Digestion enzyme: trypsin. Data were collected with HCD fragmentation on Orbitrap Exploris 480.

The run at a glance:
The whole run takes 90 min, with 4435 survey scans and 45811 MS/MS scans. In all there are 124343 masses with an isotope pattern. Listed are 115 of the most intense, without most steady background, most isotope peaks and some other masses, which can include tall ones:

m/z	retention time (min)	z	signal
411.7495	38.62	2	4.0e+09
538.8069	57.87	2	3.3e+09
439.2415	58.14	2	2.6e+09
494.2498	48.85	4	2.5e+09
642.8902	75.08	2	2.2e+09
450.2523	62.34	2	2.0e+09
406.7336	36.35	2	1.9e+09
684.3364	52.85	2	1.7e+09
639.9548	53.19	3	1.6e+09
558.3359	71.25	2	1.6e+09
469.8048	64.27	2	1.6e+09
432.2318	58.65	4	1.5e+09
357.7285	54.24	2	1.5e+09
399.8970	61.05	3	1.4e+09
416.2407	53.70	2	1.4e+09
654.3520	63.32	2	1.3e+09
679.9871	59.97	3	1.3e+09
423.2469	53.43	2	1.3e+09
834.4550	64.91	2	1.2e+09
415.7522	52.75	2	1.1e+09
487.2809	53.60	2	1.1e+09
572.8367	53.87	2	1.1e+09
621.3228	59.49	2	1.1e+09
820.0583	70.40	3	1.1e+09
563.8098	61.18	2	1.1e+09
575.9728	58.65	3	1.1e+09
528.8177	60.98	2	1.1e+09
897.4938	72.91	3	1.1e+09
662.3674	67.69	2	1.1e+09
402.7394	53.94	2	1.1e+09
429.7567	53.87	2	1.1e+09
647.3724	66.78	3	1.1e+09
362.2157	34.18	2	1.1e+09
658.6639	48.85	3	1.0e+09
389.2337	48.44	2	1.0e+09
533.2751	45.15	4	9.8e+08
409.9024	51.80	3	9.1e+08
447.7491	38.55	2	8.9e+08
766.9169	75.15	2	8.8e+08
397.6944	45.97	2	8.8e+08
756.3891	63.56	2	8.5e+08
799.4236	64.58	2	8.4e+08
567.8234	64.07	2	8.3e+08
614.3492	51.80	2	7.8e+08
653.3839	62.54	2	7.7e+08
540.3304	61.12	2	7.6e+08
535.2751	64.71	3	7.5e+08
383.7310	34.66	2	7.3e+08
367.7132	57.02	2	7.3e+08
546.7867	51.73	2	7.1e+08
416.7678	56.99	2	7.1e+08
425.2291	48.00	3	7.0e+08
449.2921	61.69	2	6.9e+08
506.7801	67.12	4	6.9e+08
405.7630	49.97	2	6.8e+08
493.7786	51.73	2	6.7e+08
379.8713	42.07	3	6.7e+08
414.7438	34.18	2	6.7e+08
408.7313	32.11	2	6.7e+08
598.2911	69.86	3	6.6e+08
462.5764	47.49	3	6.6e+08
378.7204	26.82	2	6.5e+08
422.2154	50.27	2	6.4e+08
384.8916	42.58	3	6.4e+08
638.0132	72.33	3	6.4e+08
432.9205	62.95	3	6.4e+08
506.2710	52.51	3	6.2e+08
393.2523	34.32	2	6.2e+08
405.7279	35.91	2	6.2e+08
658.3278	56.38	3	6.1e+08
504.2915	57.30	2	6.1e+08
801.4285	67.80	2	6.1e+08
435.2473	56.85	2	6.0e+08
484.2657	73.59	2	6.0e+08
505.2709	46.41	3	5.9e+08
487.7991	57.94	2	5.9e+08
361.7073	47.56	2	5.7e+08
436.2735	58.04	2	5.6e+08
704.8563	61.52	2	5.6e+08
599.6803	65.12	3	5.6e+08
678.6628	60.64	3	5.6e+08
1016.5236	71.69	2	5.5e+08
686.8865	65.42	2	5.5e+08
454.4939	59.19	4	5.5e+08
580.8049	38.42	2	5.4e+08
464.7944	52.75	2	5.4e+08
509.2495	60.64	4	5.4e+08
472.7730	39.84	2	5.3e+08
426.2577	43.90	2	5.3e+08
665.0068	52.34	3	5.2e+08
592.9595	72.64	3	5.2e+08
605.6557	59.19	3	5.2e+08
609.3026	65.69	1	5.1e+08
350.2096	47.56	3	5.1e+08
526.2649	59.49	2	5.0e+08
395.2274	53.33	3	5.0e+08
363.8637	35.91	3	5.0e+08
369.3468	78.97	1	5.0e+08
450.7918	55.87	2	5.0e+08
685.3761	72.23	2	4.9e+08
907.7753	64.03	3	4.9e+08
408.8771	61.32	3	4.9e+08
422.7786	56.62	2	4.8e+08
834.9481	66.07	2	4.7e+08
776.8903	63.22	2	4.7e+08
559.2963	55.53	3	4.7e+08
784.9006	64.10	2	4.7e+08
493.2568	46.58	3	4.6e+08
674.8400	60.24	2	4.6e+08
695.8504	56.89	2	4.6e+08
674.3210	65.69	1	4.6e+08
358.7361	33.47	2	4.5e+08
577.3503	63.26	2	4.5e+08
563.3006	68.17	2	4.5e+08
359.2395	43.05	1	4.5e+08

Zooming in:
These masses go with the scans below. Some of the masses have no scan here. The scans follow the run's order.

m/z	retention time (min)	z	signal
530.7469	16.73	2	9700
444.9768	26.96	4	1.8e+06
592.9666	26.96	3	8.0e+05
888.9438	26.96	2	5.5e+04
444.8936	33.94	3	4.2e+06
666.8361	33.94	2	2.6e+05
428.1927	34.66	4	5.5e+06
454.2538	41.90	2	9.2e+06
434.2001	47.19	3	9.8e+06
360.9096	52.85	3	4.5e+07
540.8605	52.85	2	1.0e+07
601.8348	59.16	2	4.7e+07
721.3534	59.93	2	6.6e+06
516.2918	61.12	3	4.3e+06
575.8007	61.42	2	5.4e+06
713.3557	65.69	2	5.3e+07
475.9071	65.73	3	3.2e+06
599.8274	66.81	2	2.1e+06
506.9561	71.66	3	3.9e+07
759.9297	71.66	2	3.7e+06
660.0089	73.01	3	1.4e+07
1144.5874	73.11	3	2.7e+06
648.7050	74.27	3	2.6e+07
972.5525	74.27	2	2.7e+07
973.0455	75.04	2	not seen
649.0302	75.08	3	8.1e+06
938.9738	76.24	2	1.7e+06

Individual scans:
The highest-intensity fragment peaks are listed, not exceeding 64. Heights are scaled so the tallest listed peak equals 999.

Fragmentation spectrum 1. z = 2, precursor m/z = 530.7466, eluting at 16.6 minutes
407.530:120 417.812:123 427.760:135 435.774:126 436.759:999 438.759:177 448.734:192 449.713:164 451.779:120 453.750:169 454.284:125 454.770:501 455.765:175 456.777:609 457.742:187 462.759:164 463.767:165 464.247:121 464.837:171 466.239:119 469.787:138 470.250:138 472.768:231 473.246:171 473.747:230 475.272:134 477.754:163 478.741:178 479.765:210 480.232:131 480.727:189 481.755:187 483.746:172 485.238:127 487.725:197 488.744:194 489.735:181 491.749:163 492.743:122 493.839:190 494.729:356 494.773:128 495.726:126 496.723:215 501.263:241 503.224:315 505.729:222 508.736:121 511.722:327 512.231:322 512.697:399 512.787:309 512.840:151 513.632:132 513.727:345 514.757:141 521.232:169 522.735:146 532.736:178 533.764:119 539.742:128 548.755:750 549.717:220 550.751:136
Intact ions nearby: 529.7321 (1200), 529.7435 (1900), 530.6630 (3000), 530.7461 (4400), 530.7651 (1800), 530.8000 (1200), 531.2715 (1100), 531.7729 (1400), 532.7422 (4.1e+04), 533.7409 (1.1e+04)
Proposed sequence: no reliable match

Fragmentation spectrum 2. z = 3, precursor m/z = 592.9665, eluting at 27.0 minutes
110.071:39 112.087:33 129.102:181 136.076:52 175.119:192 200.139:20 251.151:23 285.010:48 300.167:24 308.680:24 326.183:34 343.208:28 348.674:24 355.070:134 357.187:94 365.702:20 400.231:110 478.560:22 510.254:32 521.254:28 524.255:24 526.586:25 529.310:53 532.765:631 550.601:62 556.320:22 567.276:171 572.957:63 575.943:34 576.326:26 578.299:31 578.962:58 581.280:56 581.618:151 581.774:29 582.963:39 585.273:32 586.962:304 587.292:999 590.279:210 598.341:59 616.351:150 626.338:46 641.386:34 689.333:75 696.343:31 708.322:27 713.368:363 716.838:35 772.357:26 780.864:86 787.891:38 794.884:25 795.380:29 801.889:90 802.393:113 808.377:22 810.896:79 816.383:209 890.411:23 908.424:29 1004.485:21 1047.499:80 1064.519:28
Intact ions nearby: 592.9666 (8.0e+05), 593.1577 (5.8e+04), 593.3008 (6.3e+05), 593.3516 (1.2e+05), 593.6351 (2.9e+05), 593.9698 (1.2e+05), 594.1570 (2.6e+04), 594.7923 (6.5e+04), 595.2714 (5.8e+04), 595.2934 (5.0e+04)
Proposed sequence: KAQNRN[+0.9840]GGGYSSRPQR, probability 0.85
Fragment annotation:
112.09	imm. R-NH3
136.08	imm. Y
175.12	y1
200.14	b2
348.67	b6-NH3^2
357.19	b6^2
365.70	y6^2
400.23	y3
524.26	b10^2
526.59	y14^3
532.77	y10^2
586.96	p-H2O^3
587.29	p-NH3^3
590.28	y11^2
598.34	b5
626.34	y5-NH3
689.33	b13^2
696.34	b6-NH3
713.37	b6
716.84	y13-NH3^2
780.86	y14-NH3^2
801.89	b15^2
802.39	b15^2 isotope
816.38	y15-NH3^2
1047.50	b10
1064.52	y10

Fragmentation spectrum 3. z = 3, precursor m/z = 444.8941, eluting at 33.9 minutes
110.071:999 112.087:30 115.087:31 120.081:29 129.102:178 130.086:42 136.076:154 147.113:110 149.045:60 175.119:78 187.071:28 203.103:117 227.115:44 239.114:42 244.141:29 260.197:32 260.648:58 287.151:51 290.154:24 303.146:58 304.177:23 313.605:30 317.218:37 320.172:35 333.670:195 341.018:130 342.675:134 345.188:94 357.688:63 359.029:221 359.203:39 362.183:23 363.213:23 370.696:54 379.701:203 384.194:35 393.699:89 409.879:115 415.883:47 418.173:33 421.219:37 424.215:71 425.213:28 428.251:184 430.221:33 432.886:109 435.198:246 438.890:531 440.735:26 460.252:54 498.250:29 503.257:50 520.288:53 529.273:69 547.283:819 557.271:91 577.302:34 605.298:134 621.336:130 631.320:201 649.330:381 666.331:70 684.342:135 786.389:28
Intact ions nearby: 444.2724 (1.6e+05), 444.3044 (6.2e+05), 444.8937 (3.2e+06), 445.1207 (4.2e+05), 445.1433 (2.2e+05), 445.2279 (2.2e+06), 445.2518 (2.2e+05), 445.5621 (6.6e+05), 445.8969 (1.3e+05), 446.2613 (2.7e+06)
Proposed sequence: YRDLTHTSRPS, probability 0.98
Fragment annotation:
110.07	imm. H
112.09	imm. R-NH3
136.08	imm. Y
203.10	y2
239.11	internal TH
244.14	internal SR
303.15	b2-NH3
320.17	b2
333.67	y6-H2O^2
342.68	y6^2
345.19	internal TSR
359.20	y3
384.19	y7-H2O^2
393.70	b6^2
418.17	b3-NH3
435.20	b3
438.89	p-H2O^3
440.74	y8-H2O^2
498.25	y9-H2O^2
529.27	y5-H2O
547.28	y5
557.27	b9-NH3^2
621.34	a5
631.32	b5-H2O
649.33	b5
666.33	y6-H2O
684.34	y6
786.39	b6

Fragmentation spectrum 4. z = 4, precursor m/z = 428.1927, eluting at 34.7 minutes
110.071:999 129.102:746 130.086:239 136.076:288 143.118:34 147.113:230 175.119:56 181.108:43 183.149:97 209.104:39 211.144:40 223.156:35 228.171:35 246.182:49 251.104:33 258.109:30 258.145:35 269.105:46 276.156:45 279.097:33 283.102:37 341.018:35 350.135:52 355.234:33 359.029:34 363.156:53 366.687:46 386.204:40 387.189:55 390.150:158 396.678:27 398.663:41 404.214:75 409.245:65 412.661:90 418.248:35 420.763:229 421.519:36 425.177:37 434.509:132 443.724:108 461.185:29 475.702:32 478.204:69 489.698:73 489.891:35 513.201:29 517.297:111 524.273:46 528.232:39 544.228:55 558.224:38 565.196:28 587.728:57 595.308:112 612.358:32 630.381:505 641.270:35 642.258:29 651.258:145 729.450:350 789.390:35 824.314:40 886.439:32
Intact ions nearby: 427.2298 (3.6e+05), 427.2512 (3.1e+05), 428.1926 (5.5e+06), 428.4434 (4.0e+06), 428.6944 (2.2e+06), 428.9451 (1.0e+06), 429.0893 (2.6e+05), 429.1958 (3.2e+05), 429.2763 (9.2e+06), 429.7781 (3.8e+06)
Proposed sequence: no peptide assigned

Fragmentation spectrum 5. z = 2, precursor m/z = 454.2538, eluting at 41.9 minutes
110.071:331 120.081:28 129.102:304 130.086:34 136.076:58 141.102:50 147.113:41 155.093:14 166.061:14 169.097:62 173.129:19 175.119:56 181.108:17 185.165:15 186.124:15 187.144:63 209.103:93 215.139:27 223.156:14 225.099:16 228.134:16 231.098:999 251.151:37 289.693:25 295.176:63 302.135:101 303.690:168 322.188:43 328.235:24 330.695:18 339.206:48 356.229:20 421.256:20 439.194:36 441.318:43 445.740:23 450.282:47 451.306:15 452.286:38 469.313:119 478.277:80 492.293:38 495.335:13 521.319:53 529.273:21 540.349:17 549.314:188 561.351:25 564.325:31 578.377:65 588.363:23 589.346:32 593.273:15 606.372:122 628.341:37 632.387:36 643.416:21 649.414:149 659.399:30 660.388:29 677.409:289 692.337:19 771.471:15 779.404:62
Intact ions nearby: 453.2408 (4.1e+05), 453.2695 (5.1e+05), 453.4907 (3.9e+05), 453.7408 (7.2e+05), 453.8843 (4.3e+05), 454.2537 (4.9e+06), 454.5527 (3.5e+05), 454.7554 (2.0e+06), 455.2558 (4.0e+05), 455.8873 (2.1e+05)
Proposed sequence: KGGLLHAPD, probability 0.99
Fragment annotation:
110.07	imm. H
169.10	b2-NH3
181.11	internal HA-CO
186.12	b2
209.10	internal HA
223.16	internal LH-CO
228.13	internal GGL
231.10	y2
251.15	internal LH
295.18	b6-NH3^2
302.14	y3
303.69	b6^2
322.19	internal LHA
328.24	a4
330.70	b7-NH3^2
339.21	b7^2
356.23	b4
421.26	internal GLLH
439.19	y4
441.32	a5
445.74	p-NH3^2
451.31	b5-H2O
452.29	b5-NH3
469.31	b5
578.38	a6
588.36	b6-H2O
589.35	b6-NH3
606.37	b6
649.41	a7
659.40	b7-H2O
660.39	b7-NH3
677.41	b7
779.40	y8

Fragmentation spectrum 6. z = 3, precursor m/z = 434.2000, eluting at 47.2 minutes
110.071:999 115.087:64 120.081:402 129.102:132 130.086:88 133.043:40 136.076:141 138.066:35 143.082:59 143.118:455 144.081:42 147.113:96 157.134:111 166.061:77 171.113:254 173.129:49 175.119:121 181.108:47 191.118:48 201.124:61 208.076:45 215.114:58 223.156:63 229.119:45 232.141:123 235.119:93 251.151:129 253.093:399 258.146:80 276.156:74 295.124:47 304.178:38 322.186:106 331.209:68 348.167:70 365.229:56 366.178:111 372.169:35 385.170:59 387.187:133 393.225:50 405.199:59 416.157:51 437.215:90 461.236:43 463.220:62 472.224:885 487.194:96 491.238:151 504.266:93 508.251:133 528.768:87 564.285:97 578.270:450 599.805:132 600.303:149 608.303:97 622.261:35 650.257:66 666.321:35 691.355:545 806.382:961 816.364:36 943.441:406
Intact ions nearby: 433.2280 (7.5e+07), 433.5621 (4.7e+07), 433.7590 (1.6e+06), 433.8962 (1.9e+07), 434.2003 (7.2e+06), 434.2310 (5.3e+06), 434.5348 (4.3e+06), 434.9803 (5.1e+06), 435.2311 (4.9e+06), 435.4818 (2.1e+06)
Proposed sequence: AYHDYFVEEK, probability 0.99
Fragment annotation:
110.07	imm. H
120.08	imm. F
129.10	y1-H2O
130.09	y1-NH3
136.08	imm. Y
147.11	y1
258.15	y2-H2O
276.16	y2
372.17	b3
387.19	y3-H2O
405.20	y3
416.16	internal YHD
487.19	b4
504.27	y4
622.26	a5
650.26	b5
Probably co-isolated: VAAIHDISC[+57.0215]VGR/3 at m/z 433.23, with b2 171.11, y1 175.12, y2 232.14, y3 331.21, y4 491.24, y5 578.27, y6 691.36, y7 806.38, y8 943.44

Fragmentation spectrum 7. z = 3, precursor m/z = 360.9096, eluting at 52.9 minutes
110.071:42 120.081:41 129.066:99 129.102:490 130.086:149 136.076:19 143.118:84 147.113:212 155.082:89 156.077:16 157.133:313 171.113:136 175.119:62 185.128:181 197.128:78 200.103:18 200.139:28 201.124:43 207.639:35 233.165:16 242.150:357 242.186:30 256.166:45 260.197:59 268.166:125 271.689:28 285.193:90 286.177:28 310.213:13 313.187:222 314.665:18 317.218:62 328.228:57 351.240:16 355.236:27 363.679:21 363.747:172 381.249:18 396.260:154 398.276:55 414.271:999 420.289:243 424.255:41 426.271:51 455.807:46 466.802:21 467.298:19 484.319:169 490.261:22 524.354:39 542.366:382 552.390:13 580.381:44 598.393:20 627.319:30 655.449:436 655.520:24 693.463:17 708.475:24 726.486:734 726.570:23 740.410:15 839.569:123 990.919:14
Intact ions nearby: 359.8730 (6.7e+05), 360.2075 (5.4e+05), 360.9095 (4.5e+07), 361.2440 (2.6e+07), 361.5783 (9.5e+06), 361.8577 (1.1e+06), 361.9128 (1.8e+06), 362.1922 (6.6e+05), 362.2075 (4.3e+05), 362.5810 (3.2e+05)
Proposed sequence: LGALAIKPGLK, probability 0.99
Fragment annotation:
129.07	internal GA
129.10	y1-H2O
130.09	y1-NH3
143.12	a2
147.11	y1
155.08	internal PG
157.13	internal AL-CO
171.11	b2
185.13	internal AL
207.64	y4^2
242.15	b3
242.19	y2-H2O
256.17	internal ALA
260.20	y2
268.17	internal PGL
271.69	y5^2
313.19	internal GALA
317.22	y3
328.23	y6^2
355.24	b4
363.75	y7^2
396.26	y4-H2O
398.28	a5
414.27	y4
420.29	y8^2
426.27	b5
455.81	y9^2
484.32	y10^2
542.37	y5
655.45	y6
726.49	y7
839.57	y8

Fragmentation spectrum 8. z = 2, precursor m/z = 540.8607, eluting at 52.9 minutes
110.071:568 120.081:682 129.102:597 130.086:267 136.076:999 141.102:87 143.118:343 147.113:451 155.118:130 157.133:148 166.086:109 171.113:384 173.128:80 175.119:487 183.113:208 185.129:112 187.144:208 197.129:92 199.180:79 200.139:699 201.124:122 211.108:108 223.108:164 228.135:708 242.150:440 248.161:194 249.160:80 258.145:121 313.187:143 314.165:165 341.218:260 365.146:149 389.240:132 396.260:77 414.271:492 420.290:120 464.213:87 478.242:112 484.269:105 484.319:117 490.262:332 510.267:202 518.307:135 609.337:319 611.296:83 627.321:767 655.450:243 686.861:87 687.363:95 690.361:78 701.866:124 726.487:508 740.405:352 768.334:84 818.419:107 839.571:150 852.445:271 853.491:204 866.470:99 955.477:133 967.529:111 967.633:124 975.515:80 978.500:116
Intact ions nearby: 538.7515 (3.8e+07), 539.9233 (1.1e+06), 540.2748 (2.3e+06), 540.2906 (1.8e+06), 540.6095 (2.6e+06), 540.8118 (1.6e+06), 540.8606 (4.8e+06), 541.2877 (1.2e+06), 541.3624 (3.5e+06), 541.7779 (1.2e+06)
Same neutral mass as scan 7, at another charge and at about the same time. Recurring here: that scan's b3, y1, y4, y6, y7, y8, y8^2 and y10^2.
Proposed sequence: LGALAIKPGLK, probability 0.99
Fragment annotation:
129.10	y1-H2O
130.09	y1-NH3
143.12	a2
147.11	y1
171.11	b2
242.15	b3
313.19	internal GALA
396.26	y4-H2O
414.27	y4
420.29	y8^2
484.32	y10^2
655.45	y6
726.49	y7
839.57	y8
967.63	y10

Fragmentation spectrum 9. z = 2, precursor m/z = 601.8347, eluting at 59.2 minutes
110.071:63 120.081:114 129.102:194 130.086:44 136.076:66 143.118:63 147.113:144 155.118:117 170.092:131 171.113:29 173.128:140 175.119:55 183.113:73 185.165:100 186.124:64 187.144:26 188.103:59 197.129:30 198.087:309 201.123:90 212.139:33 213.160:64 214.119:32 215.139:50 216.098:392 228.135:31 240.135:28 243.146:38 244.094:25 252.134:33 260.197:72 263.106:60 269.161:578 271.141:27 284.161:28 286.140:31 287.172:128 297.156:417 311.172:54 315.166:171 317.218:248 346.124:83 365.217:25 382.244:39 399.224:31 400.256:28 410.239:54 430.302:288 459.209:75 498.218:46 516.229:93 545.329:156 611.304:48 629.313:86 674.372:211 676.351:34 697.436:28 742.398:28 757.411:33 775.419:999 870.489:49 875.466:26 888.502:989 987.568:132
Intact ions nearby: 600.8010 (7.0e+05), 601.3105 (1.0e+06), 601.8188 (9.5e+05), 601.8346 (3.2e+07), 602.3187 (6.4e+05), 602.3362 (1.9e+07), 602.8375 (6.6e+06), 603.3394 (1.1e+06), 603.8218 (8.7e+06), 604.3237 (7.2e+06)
Proposed sequence: GGTVITEDLGLK, probability 0.99
Fragment annotation:
129.10	y1-H2O
130.09	y1-NH3
143.12	internal LG-CO
147.11	y1
171.11	internal LG
173.13	internal TV-CO
183.11	internal TV-H2O
185.17	internal VI-CO
187.14	internal IT-CO
188.10	a3
197.13	internal IT-H2O
198.09	b3-H2O
201.12	internal TV
213.16	internal VI
215.14	internal IT
216.10	b3
260.20	y2
286.14	internal DLG
287.17	a4
297.16	b4-H2O
315.17	b4
317.22	y3
346.12	internal TED
399.22	internal DLGL
410.24	b5-H2O
430.30	y4
459.21	internal ITED
545.33	y5
674.37	y6
757.41	y7-H2O
775.42	y7
870.49	y8-H2O
888.50	y8
987.57	y9

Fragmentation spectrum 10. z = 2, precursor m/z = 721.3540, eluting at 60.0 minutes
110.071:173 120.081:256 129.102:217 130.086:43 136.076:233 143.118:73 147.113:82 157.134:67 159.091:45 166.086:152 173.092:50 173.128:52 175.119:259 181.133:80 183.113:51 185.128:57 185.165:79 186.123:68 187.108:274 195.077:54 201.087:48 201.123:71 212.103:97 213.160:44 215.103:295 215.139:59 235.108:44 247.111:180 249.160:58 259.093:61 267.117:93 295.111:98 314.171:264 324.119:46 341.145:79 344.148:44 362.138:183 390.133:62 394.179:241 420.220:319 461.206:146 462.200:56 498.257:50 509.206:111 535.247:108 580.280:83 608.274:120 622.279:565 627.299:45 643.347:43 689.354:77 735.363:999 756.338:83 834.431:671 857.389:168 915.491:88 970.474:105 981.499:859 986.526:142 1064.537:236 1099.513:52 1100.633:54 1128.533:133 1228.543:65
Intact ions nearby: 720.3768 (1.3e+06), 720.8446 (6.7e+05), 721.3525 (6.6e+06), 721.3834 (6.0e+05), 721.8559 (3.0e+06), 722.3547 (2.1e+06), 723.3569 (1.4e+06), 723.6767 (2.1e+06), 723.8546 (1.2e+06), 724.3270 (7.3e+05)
Proposed sequence: VDVM[+15.9949]FVISDSSAR, probability 0.99
Fragment annotation:
120.08	imm. F
173.13	internal IS-CO
175.12	y1
183.11	internal IS-H2O
185.17	internal VI-CO
187.11	a2
201.12	internal IS
213.16	internal VI
215.10	b2
247.11	internal VM[+15.9949]
267.12	internal M[+15.9949]F-CO
295.11	internal M[+15.9949]F
314.17	b3
362.14	internal DVM[+15.9949]
394.18	internal VM[+15.9949]F
420.22	y4
461.21	b4
509.21	internal DVM[+15.9949]F
535.25	y5
580.28	a5
608.27	b5
622.28	y6
643.35	b6-CH4SO
689.35	p-CH4SO^2
735.36	y7
834.43	y8
981.50	y9
1064.54	y10-CH4SO
1128.53	y10

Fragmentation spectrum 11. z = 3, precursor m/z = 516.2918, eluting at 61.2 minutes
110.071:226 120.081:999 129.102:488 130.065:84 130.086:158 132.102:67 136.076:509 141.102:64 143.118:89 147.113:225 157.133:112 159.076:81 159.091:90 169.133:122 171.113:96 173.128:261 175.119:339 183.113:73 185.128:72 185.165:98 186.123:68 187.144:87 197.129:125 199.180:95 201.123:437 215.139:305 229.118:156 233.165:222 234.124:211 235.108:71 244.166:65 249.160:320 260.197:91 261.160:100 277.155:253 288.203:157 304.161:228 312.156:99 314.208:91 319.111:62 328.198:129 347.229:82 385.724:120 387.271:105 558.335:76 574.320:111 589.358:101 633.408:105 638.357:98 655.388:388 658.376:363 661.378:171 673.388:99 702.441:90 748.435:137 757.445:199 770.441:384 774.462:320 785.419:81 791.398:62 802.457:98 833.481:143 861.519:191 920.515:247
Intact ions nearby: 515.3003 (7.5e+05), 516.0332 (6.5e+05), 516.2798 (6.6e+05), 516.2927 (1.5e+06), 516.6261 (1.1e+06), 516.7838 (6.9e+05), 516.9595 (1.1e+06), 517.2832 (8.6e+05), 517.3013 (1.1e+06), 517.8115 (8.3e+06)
Proposed sequence: ASLNDGKLDFVIVR, probability 0.99
Fragment annotation:
120.08	imm. F
159.08	b2
175.12	y1
244.17	a3
387.27	y3
633.41	y5
638.36	y11^2
748.44	y6
861.52	y7

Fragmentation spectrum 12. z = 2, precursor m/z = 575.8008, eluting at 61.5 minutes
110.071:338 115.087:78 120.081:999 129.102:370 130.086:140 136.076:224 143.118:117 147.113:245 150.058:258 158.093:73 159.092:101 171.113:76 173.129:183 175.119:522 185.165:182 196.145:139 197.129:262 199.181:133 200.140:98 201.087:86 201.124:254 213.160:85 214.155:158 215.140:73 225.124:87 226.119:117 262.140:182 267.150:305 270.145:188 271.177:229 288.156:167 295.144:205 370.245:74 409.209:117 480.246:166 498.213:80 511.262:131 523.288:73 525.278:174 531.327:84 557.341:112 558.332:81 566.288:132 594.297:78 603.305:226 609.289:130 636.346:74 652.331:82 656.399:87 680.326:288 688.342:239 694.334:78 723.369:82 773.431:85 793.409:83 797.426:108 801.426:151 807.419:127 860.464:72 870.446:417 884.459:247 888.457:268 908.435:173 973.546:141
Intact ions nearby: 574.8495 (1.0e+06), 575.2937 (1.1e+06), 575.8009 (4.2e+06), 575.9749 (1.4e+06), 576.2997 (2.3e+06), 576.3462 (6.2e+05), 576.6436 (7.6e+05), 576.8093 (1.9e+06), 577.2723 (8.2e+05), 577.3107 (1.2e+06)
Proposed sequence: VGRPDYISLM, probability 0.99
Fragment annotation:
129.10	a2
136.08	imm. Y
150.06	y1
525.28	b5
688.34	b6
773.43	a7
801.43	b7
860.46	a8
870.45	b8-H2O
888.46	b8

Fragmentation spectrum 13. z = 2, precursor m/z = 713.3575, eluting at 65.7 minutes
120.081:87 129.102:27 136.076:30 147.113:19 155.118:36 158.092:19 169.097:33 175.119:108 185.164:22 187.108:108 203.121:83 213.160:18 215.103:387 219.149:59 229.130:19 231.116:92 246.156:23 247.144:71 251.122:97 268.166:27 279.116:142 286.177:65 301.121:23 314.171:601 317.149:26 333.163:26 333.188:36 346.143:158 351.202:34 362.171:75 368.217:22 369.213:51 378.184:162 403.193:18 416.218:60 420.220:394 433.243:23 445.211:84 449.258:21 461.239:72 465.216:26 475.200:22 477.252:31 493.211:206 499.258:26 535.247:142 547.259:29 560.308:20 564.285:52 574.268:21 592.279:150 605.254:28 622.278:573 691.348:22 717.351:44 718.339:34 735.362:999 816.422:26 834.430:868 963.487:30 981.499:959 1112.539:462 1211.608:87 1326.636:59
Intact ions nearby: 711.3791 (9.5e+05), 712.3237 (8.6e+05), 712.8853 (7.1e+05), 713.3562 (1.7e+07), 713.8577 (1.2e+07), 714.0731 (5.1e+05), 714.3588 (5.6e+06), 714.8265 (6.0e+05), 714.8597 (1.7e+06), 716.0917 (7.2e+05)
Against scan 10, the neutral mass is about 15.99 Da lighter. Shared peaks include scan 10's b3, y1, y4, y5, y6, y7, y8 and y9. Shifted by that mass: scan 10's b4 to 445.21, b5 to 592.28, y10 to 1112.54.
Proposed sequence: VDVMFVISDSSAR, probability 0.99
Fragment annotation:
120.08	imm. F
158.09	y1-NH3
175.12	y1
185.16	internal VI-CO
187.11	a2
203.12	internal VM-CO
213.16	internal VI
215.10	b2
219.15	internal FV-CO
229.13	y2-NH3
231.12	internal VM
246.16	y2
247.14	internal FV
251.12	internal MF-CO
279.12	internal MF
286.18	a3
314.17	b3
333.19	y3
346.14	internal DVM
378.18	internal VMF
403.19	y4-NH3
420.22	y4
445.21	b4
477.25	internal VMFV
493.21	internal DVMF
535.25	y5
564.29	a5
574.27	b5-H2O
592.28	b5
605.25	y6-NH3
622.28	y6
691.35	b6
717.35	y7-H2O
718.34	y7-NH3
735.36	y7
816.42	y8-H2O
834.43	y8
963.49	y9-H2O
981.50	y9
1112.54	y10
1211.61	y11
1326.64	y12

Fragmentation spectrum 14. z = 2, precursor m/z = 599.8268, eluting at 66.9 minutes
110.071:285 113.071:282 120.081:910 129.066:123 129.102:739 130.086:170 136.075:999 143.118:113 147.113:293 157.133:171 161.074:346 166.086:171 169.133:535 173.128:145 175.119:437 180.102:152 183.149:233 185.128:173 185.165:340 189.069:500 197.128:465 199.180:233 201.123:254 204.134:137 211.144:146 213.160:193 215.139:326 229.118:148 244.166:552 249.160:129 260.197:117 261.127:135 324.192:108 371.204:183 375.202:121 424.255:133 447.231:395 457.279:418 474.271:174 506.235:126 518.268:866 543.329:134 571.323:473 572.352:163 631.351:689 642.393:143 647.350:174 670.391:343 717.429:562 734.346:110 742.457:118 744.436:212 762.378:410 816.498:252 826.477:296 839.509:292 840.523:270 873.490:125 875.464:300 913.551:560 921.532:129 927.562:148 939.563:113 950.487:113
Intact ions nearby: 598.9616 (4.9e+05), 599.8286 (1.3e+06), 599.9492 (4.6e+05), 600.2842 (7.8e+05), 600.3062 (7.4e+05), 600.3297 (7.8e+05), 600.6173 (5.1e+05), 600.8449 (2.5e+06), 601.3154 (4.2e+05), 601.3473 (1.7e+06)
Proposed sequence: [-17.0265]-QIVLDYLHSK, probability 0.99
Fragment annotation:
110.07	imm. H
129.10	y1-H2O
130.09	y1-NH3
136.08	imm. Y
147.11	y1
197.13	a2
324.19	b3
371.20	y3
647.35	y5
762.38	y6
875.46	y7
Probably co-isolated: LSDEDMAYEILASQGR/3 at m/z 599.95, with y1 175.12, b2 201.12, y4 447.23, y5 518.27, y6 631.35, y7 744.44

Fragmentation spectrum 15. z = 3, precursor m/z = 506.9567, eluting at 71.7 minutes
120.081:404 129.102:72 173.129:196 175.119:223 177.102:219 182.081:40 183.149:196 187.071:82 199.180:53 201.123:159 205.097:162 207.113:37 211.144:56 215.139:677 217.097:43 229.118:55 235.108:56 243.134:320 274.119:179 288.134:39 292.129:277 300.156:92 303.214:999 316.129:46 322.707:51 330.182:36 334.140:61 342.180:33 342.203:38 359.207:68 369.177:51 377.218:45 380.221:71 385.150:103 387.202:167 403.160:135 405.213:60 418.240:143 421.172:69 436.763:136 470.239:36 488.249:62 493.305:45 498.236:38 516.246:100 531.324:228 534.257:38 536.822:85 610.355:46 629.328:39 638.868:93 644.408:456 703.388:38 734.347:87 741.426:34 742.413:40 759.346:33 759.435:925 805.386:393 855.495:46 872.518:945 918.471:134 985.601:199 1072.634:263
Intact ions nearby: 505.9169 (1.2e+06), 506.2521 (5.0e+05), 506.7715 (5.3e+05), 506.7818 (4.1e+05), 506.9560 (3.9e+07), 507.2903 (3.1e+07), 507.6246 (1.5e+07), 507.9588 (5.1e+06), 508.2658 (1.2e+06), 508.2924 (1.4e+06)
Proposed sequence: IEGFSIIDIIDKR, probability 0.99
Fragment annotation:
120.08	imm. F
173.13	internal SI-CO
175.12	y1
177.10	internal GF-CO
187.07	internal EG
201.12	internal SI
205.10	internal GF
207.11	internal FS-CO
215.14	a2
217.10	internal FS-H2O
229.12	internal ID
235.11	internal FS
243.13	b2
274.12	internal GFS-H2O
292.13	internal GFS
300.16	b3
303.21	y2
316.13	internal EGF-H2O
322.71	y5^2
334.14	internal EGF
342.20	internal IID
380.22	y6^2
405.21	internal GFSI
418.24	y3
421.17	internal EGFS
436.76	y7^2
493.31	y8^2
516.25	b5-H2O
531.32	y4
534.26	b5
536.82	y9^2
610.36	y10^2
629.33	b6-H2O
638.87	y11^2
644.41	y5
703.39	y12^2
741.43	y6-H2O
742.41	b7-H2O
759.44	y6
855.50	y7-NH3
872.52	y7
985.60	y8
1072.63	y9

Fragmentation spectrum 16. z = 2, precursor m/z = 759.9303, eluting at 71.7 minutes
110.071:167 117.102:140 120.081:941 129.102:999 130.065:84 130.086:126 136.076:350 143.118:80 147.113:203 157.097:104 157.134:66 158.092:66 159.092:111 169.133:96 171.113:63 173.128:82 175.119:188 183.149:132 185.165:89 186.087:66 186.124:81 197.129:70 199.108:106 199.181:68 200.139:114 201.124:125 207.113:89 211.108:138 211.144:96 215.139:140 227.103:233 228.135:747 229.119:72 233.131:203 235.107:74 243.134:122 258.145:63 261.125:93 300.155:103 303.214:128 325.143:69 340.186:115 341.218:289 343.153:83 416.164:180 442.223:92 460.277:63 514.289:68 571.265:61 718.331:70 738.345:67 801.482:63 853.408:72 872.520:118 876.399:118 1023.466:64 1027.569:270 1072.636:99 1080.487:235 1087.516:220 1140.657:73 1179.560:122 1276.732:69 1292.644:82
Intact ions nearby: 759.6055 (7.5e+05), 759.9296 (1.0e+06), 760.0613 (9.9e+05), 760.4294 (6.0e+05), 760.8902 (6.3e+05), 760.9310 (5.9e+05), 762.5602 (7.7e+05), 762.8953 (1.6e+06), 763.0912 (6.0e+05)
Same neutral mass as scan 15, in a different charge state and at about the same time. Recurring here: scan 15's b2, b3, y1, y2, y7 and y9.
Proposed sequence: IEGFSIIDIIDKR, probability 0.99
Fragment annotation:
120.08	imm. F
158.09	y1-NH3
175.12	y1
215.14	a2
243.13	b2
300.16	b3
303.21	y2
872.52	y7
1072.64	y9
1276.73	y11

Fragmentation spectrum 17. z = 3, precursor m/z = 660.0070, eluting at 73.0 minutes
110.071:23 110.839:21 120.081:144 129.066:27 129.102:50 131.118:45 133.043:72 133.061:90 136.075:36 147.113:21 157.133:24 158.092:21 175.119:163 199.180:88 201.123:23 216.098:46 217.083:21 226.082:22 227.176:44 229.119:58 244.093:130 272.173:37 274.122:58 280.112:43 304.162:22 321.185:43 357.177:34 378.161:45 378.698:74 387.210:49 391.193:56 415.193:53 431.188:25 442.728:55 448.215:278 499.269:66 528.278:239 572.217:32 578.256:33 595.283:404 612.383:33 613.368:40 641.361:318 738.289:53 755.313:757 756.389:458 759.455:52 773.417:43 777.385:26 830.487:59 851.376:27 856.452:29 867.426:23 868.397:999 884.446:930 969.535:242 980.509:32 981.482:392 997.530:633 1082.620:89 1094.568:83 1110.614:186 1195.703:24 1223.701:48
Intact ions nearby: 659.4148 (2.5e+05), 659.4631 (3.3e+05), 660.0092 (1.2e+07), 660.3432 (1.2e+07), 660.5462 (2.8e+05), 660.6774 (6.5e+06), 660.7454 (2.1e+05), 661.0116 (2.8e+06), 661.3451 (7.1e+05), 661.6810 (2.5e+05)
Proposed sequence: REELLDQLILC[+57.0215]FGSER, probability 0.99
Fragment annotation:
120.08	imm. F
133.04	imm. C(cam)
158.09	y1-NH3
175.12	y1
199.18	internal LL-CO
201.12	internal LD-CO
216.10	y4-NH3^2
217.08	internal SE
227.18	internal LL
229.12	internal LD
244.09	internal DQ
274.12	internal LC[+57.0215]
304.16	y2
321.19	b5^2
357.18	internal LDQ
378.16	y6^2
378.70	b6^2
391.19	y3
415.19	b3
431.19	y4-NH3
442.73	b7^2
448.22	y4
499.27	b8^2
528.28	b4
578.26	y5-NH3
595.28	y5
613.37	a5
641.36	b5
738.29	y6-NH3
755.31	y6
756.39	b6
851.38	y7-NH3
856.45	a7
867.43	b7-NH3
868.40	y7
884.45	b7
969.54	a8
980.51	b8-NH3
981.48	y8
997.53	b8
1082.62	a9
1094.57	y9
1110.61	b9
1195.70	a10
1223.70	b10

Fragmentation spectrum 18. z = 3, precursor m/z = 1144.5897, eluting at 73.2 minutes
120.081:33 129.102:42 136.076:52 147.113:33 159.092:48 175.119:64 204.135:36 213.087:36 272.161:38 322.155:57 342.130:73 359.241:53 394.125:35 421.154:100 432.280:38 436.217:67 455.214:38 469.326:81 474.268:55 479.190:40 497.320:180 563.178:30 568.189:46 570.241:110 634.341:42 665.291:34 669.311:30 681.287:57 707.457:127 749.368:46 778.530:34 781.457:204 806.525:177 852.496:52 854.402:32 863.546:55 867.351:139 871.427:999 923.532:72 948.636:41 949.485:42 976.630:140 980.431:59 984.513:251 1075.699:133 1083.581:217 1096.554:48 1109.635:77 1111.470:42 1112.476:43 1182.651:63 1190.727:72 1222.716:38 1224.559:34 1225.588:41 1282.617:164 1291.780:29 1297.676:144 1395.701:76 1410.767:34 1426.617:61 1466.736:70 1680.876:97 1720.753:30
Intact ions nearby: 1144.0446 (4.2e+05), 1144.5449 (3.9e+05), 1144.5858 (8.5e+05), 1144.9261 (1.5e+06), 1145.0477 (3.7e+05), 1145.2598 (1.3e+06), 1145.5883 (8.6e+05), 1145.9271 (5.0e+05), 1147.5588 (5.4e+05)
Proposed sequence: RLNIPIVGIVDTNC[+57.0215]DPDEIDVVIPANDDAIR, probability 0.99
Fragment annotation:
175.12	y1
213.09	internal DP
342.13	internal PDE
359.24	y3
432.28	b8^2
436.22	y8^2
455.21	internal PDEI
469.33	a4
474.27	y4
497.32	b4
570.24	internal PDEID
669.31	internal PDEIDV
707.46	b6
778.53	a7
806.53	b7
854.40	y8-NH3
863.55	b8
871.43	y8
948.64	a9
976.63	b9
984.51	y9
1075.70	b10
1083.58	y10
1182.65	y11
1190.73	b11
1291.78	b12
1297.68	y12
1410.77	y13
1680.88	b15

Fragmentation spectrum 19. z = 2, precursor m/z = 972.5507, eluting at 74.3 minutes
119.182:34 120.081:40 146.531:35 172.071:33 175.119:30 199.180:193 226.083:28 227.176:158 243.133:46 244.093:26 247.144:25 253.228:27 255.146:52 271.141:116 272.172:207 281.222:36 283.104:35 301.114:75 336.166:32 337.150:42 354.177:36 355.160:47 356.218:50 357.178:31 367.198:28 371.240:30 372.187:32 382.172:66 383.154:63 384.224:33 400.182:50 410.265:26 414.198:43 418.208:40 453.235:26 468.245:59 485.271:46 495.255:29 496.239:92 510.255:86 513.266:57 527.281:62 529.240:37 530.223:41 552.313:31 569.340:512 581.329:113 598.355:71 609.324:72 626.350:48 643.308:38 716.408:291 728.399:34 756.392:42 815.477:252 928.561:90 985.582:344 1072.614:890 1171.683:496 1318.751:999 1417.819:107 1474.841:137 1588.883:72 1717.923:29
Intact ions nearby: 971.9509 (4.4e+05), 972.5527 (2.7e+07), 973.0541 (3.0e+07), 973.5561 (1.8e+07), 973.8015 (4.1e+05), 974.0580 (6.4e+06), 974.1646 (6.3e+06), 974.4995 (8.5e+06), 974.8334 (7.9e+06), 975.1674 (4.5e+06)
Proposed sequence: LLENGVFVSGIVFPTVPR, probability 0.99
Fragment annotation:
120.08	imm. F
172.07	internal NG
175.12	y1
199.18	a2
226.08	internal EN-H2O
227.18	b2
243.13	internal LE
244.09	internal EN
247.14	internal VF
255.15	y2-NH3
271.14	internal NGV
272.17	y2
283.10	internal ENG-H2O
301.11	internal ENG
356.22	b3
357.18	internal LEN
371.24	y3
400.18	internal ENGV
414.20	internal LENG
418.21	internal NGVF
453.24	b4-NH3
510.26	b5-NH3
527.28	b5
552.31	y5-NH3
569.34	y5
598.36	a6
609.32	b6-NH3
626.35	b6
716.41	y6
756.39	b7-NH3
815.48	y7
928.56	y8
985.58	y9
1072.61	y10
1171.68	y11
1318.75	y12
1417.82	y13
1474.84	y14
1588.88	y15
1717.92	y16

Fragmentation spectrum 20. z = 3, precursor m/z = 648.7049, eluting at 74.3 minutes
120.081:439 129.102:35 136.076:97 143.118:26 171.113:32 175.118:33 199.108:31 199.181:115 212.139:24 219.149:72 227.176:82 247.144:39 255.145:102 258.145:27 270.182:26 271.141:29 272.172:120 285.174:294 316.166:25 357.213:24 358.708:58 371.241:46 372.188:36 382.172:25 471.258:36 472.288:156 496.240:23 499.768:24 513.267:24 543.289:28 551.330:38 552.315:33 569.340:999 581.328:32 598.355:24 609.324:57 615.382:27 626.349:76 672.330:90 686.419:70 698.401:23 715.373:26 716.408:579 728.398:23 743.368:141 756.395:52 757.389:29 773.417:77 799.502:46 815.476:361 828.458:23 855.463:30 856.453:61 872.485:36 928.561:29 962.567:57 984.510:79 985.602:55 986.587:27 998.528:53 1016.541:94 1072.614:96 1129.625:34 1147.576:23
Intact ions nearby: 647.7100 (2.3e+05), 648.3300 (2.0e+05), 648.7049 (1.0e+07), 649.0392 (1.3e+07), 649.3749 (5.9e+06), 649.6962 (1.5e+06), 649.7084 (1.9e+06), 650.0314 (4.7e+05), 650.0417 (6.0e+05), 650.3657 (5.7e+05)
The same neutral mass as scan 19, in a different charge state and at about the same time. Recurring here: scan 19's y1, y2, y3, y5, y6, y7, y8 and y10.
Proposed sequence: LLENGVFVSGIVFPTVPR, probability 0.99
Fragment annotation:
120.08	imm. F
143.12	internal GI-CO
171.11	internal GI
175.12	y1
199.11	internal PT
199.18	a2
219.15	internal VF-CO
227.18	b2
247.14	internal VF
255.15	y2-NH3
258.15	internal SGI
270.18	internal GIV
271.14	internal NGV
272.17	y2
285.17	y5^2
357.21	internal VSGI
358.71	y6^2
371.24	y3
472.29	y4
551.33	y5-H2O
552.32	y5-NH3
569.34	y5
598.36	a6
609.32	b6-NH3
626.35	b6
698.40	y6-H2O
716.41	y6
756.40	b7-NH3
773.42	b7
815.48	y7
855.46	b8-NH3
872.49	b8
928.56	y8
998.53	b10-H2O
1016.54	b10
1072.61	y10
1129.63	b11
Probably co-isolated: RGDTLEALQYLANLAVAK/3 at m/z 649.36, with b5 543.29, y6 615.38, b6 672.33, y7 686.42, b7 743.37, y8 799.50, b8 856.45, y9 962.57, b9 984.51, b10 1147.58

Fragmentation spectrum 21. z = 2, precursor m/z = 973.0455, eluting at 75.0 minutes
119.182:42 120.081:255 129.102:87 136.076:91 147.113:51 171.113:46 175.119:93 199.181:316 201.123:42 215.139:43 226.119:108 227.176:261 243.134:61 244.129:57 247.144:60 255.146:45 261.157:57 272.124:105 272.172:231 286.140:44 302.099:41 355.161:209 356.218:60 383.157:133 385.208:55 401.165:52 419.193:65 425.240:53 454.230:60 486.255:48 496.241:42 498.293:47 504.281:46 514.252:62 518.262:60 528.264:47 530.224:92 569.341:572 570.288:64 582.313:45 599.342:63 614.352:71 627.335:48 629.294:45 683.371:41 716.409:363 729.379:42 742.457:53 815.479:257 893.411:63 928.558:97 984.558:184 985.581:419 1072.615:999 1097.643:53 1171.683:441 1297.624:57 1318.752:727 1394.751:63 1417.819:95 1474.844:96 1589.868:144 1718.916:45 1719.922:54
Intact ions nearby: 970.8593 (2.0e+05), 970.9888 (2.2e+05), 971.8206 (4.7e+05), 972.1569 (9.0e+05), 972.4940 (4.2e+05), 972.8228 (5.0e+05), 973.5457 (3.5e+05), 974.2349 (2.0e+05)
Compared with scan 20, this peptide measures about 0.98 Da heavier. The peaks in common include that scan's b2, y1, y2, y5, y6, y7, y8 and y10. Shifted by that mass: that scan's b6 to 627.34.
Proposed sequence: LLEN[+0.9840]GVFVSGIVFPTVPR, probability 0.99
Fragment annotation:
120.08	imm. F
171.11	internal GI
175.12	y1
199.18	a2
201.12	internal TV
215.14	internal LE-CO
226.12	internal VSG-H2O
227.18	b2
243.13	internal LE
244.13	internal VSG
247.14	internal VF
255.15	y2-NH3
272.12	internal N[+0.9840]GV
272.17	y2
302.10	internal EN[+0.9840]G
356.22	b3
401.17	internal EN[+0.9840]GV
419.19	internal N[+0.9840]GVF
528.26	b5
569.34	y5
599.34	a6
627.34	b6
716.41	y6
815.48	y7
928.56	y8
985.58	y9
1072.62	y10
1171.68	y11
1318.75	y12
1417.82	y13
1474.84	y14
1589.87	y15
1718.92	y16
1719.92	y16 isotope

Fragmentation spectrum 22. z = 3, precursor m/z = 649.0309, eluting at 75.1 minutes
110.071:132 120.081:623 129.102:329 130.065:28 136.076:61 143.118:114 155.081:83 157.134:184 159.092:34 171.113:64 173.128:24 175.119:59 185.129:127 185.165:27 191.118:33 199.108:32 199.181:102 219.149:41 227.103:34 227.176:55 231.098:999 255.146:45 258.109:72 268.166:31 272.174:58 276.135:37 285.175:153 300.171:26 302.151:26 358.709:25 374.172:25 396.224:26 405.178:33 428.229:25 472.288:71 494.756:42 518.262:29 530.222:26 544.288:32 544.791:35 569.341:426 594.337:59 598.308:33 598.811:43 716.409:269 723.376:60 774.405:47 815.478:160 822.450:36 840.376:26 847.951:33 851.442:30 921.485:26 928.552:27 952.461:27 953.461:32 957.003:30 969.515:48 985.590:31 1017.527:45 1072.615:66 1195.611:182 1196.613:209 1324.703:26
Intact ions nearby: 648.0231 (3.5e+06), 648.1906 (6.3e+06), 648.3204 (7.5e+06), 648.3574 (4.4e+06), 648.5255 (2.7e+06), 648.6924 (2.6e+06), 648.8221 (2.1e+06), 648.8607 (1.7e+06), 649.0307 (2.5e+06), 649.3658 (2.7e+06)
Same neutral mass as scan 21, in a different charge state and at about the same time. Shared peaks include scan 21's b2, y1, y2, y5, y6, y7, y9 and y10.
Proposed sequence: LLEN[+0.9840]GVFVSGIVFPTVPR, probability 0.95
Fragment annotation:
120.08	imm. F
175.12	y1
199.18	a2
227.18	b2
255.15	y2-NH3
272.17	y2
285.18	y5^2
358.71	y6^2
472.29	y4
569.34	y5
716.41	y6
774.41	b7
815.48	y7
851.44	y16-NH3^2
985.59	y9
1017.53	b10
1072.62	y10

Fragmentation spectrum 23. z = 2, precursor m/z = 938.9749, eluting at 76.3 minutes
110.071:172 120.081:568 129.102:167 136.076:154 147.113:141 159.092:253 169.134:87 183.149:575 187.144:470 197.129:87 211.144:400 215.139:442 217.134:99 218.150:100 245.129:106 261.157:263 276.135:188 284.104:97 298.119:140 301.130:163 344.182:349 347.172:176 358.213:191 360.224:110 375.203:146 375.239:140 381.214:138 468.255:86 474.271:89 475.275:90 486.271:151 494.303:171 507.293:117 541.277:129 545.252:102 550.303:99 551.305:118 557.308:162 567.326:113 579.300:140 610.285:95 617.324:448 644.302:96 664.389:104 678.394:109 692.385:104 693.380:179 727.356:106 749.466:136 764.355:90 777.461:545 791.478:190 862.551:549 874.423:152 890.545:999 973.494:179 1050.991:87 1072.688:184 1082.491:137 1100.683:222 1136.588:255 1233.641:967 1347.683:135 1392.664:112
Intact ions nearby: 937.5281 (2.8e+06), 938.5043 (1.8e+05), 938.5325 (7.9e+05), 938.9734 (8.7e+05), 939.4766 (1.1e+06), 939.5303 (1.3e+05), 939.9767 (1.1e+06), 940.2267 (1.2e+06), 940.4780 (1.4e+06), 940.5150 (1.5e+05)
Proposed sequence: TLEWNPPFAQWFVGGK, probability 0.99
Fragment annotation:
120.08	imm. F
129.10	y1-H2O
147.11	y1
159.09	imm. W
187.14	a2
197.13	b2-H2O
215.14	b2
261.16	y3
344.18	b3
347.17	internal FAQ
360.22	y4
507.29	y5
541.28	internal PPFAQ
617.32	y11^2
644.30	b5
727.36	internal PPFAQW
1136.59	y10
1233.64	y11
1347.68	y12

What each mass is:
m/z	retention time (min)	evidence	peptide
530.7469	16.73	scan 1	unknown
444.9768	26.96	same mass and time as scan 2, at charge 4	KAQNRN[+0.9840]GGGYSSRPQR
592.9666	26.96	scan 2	KAQNRN[+0.9840]GGGYSSRPQR
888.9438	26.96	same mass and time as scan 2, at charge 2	KAQNRN[+0.9840]GGGYSSRPQR
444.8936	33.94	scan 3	YRDLTHTSRPS
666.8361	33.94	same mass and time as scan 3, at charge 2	YRDLTHTSRPS
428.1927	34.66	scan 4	unknown
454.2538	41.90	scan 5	KGGLLHAPD
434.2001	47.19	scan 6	AYHDYFVEEK
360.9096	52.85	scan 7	LGALAIKPGLK
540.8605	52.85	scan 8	LGALAIKPGLK
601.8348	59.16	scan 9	GGTVITEDLGLK
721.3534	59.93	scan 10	VDVM[+15.9949]FVISDSSAR
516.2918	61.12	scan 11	ASLNDGKLDFVIVR
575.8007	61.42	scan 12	VGRPDYISLM
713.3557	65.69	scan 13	VDVMFVISDSSAR
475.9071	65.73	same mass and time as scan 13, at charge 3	VDVMFVISDSSAR
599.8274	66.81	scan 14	[-17.0265]-QIVLDYLHSK
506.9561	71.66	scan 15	IEGFSIIDIIDKR
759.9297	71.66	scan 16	IEGFSIIDIIDKR
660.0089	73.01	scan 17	REELLDQLILC[+57.0215]FGSER
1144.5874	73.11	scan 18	RLNIPIVGIVDTNC[+57.0215]DPDEIDVVIPANDDAIR
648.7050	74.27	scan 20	LLENGVFVSGIVFPTVPR
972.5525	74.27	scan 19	LLENGVFVSGIVFPTVPR
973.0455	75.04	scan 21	LLEN[+0.9840]GVFVSGIVFPTVPR
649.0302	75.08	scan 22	LLEN[+0.9840]GVFVSGIVFPTVPR
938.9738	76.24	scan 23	TLEWNPPFAQWFVGGK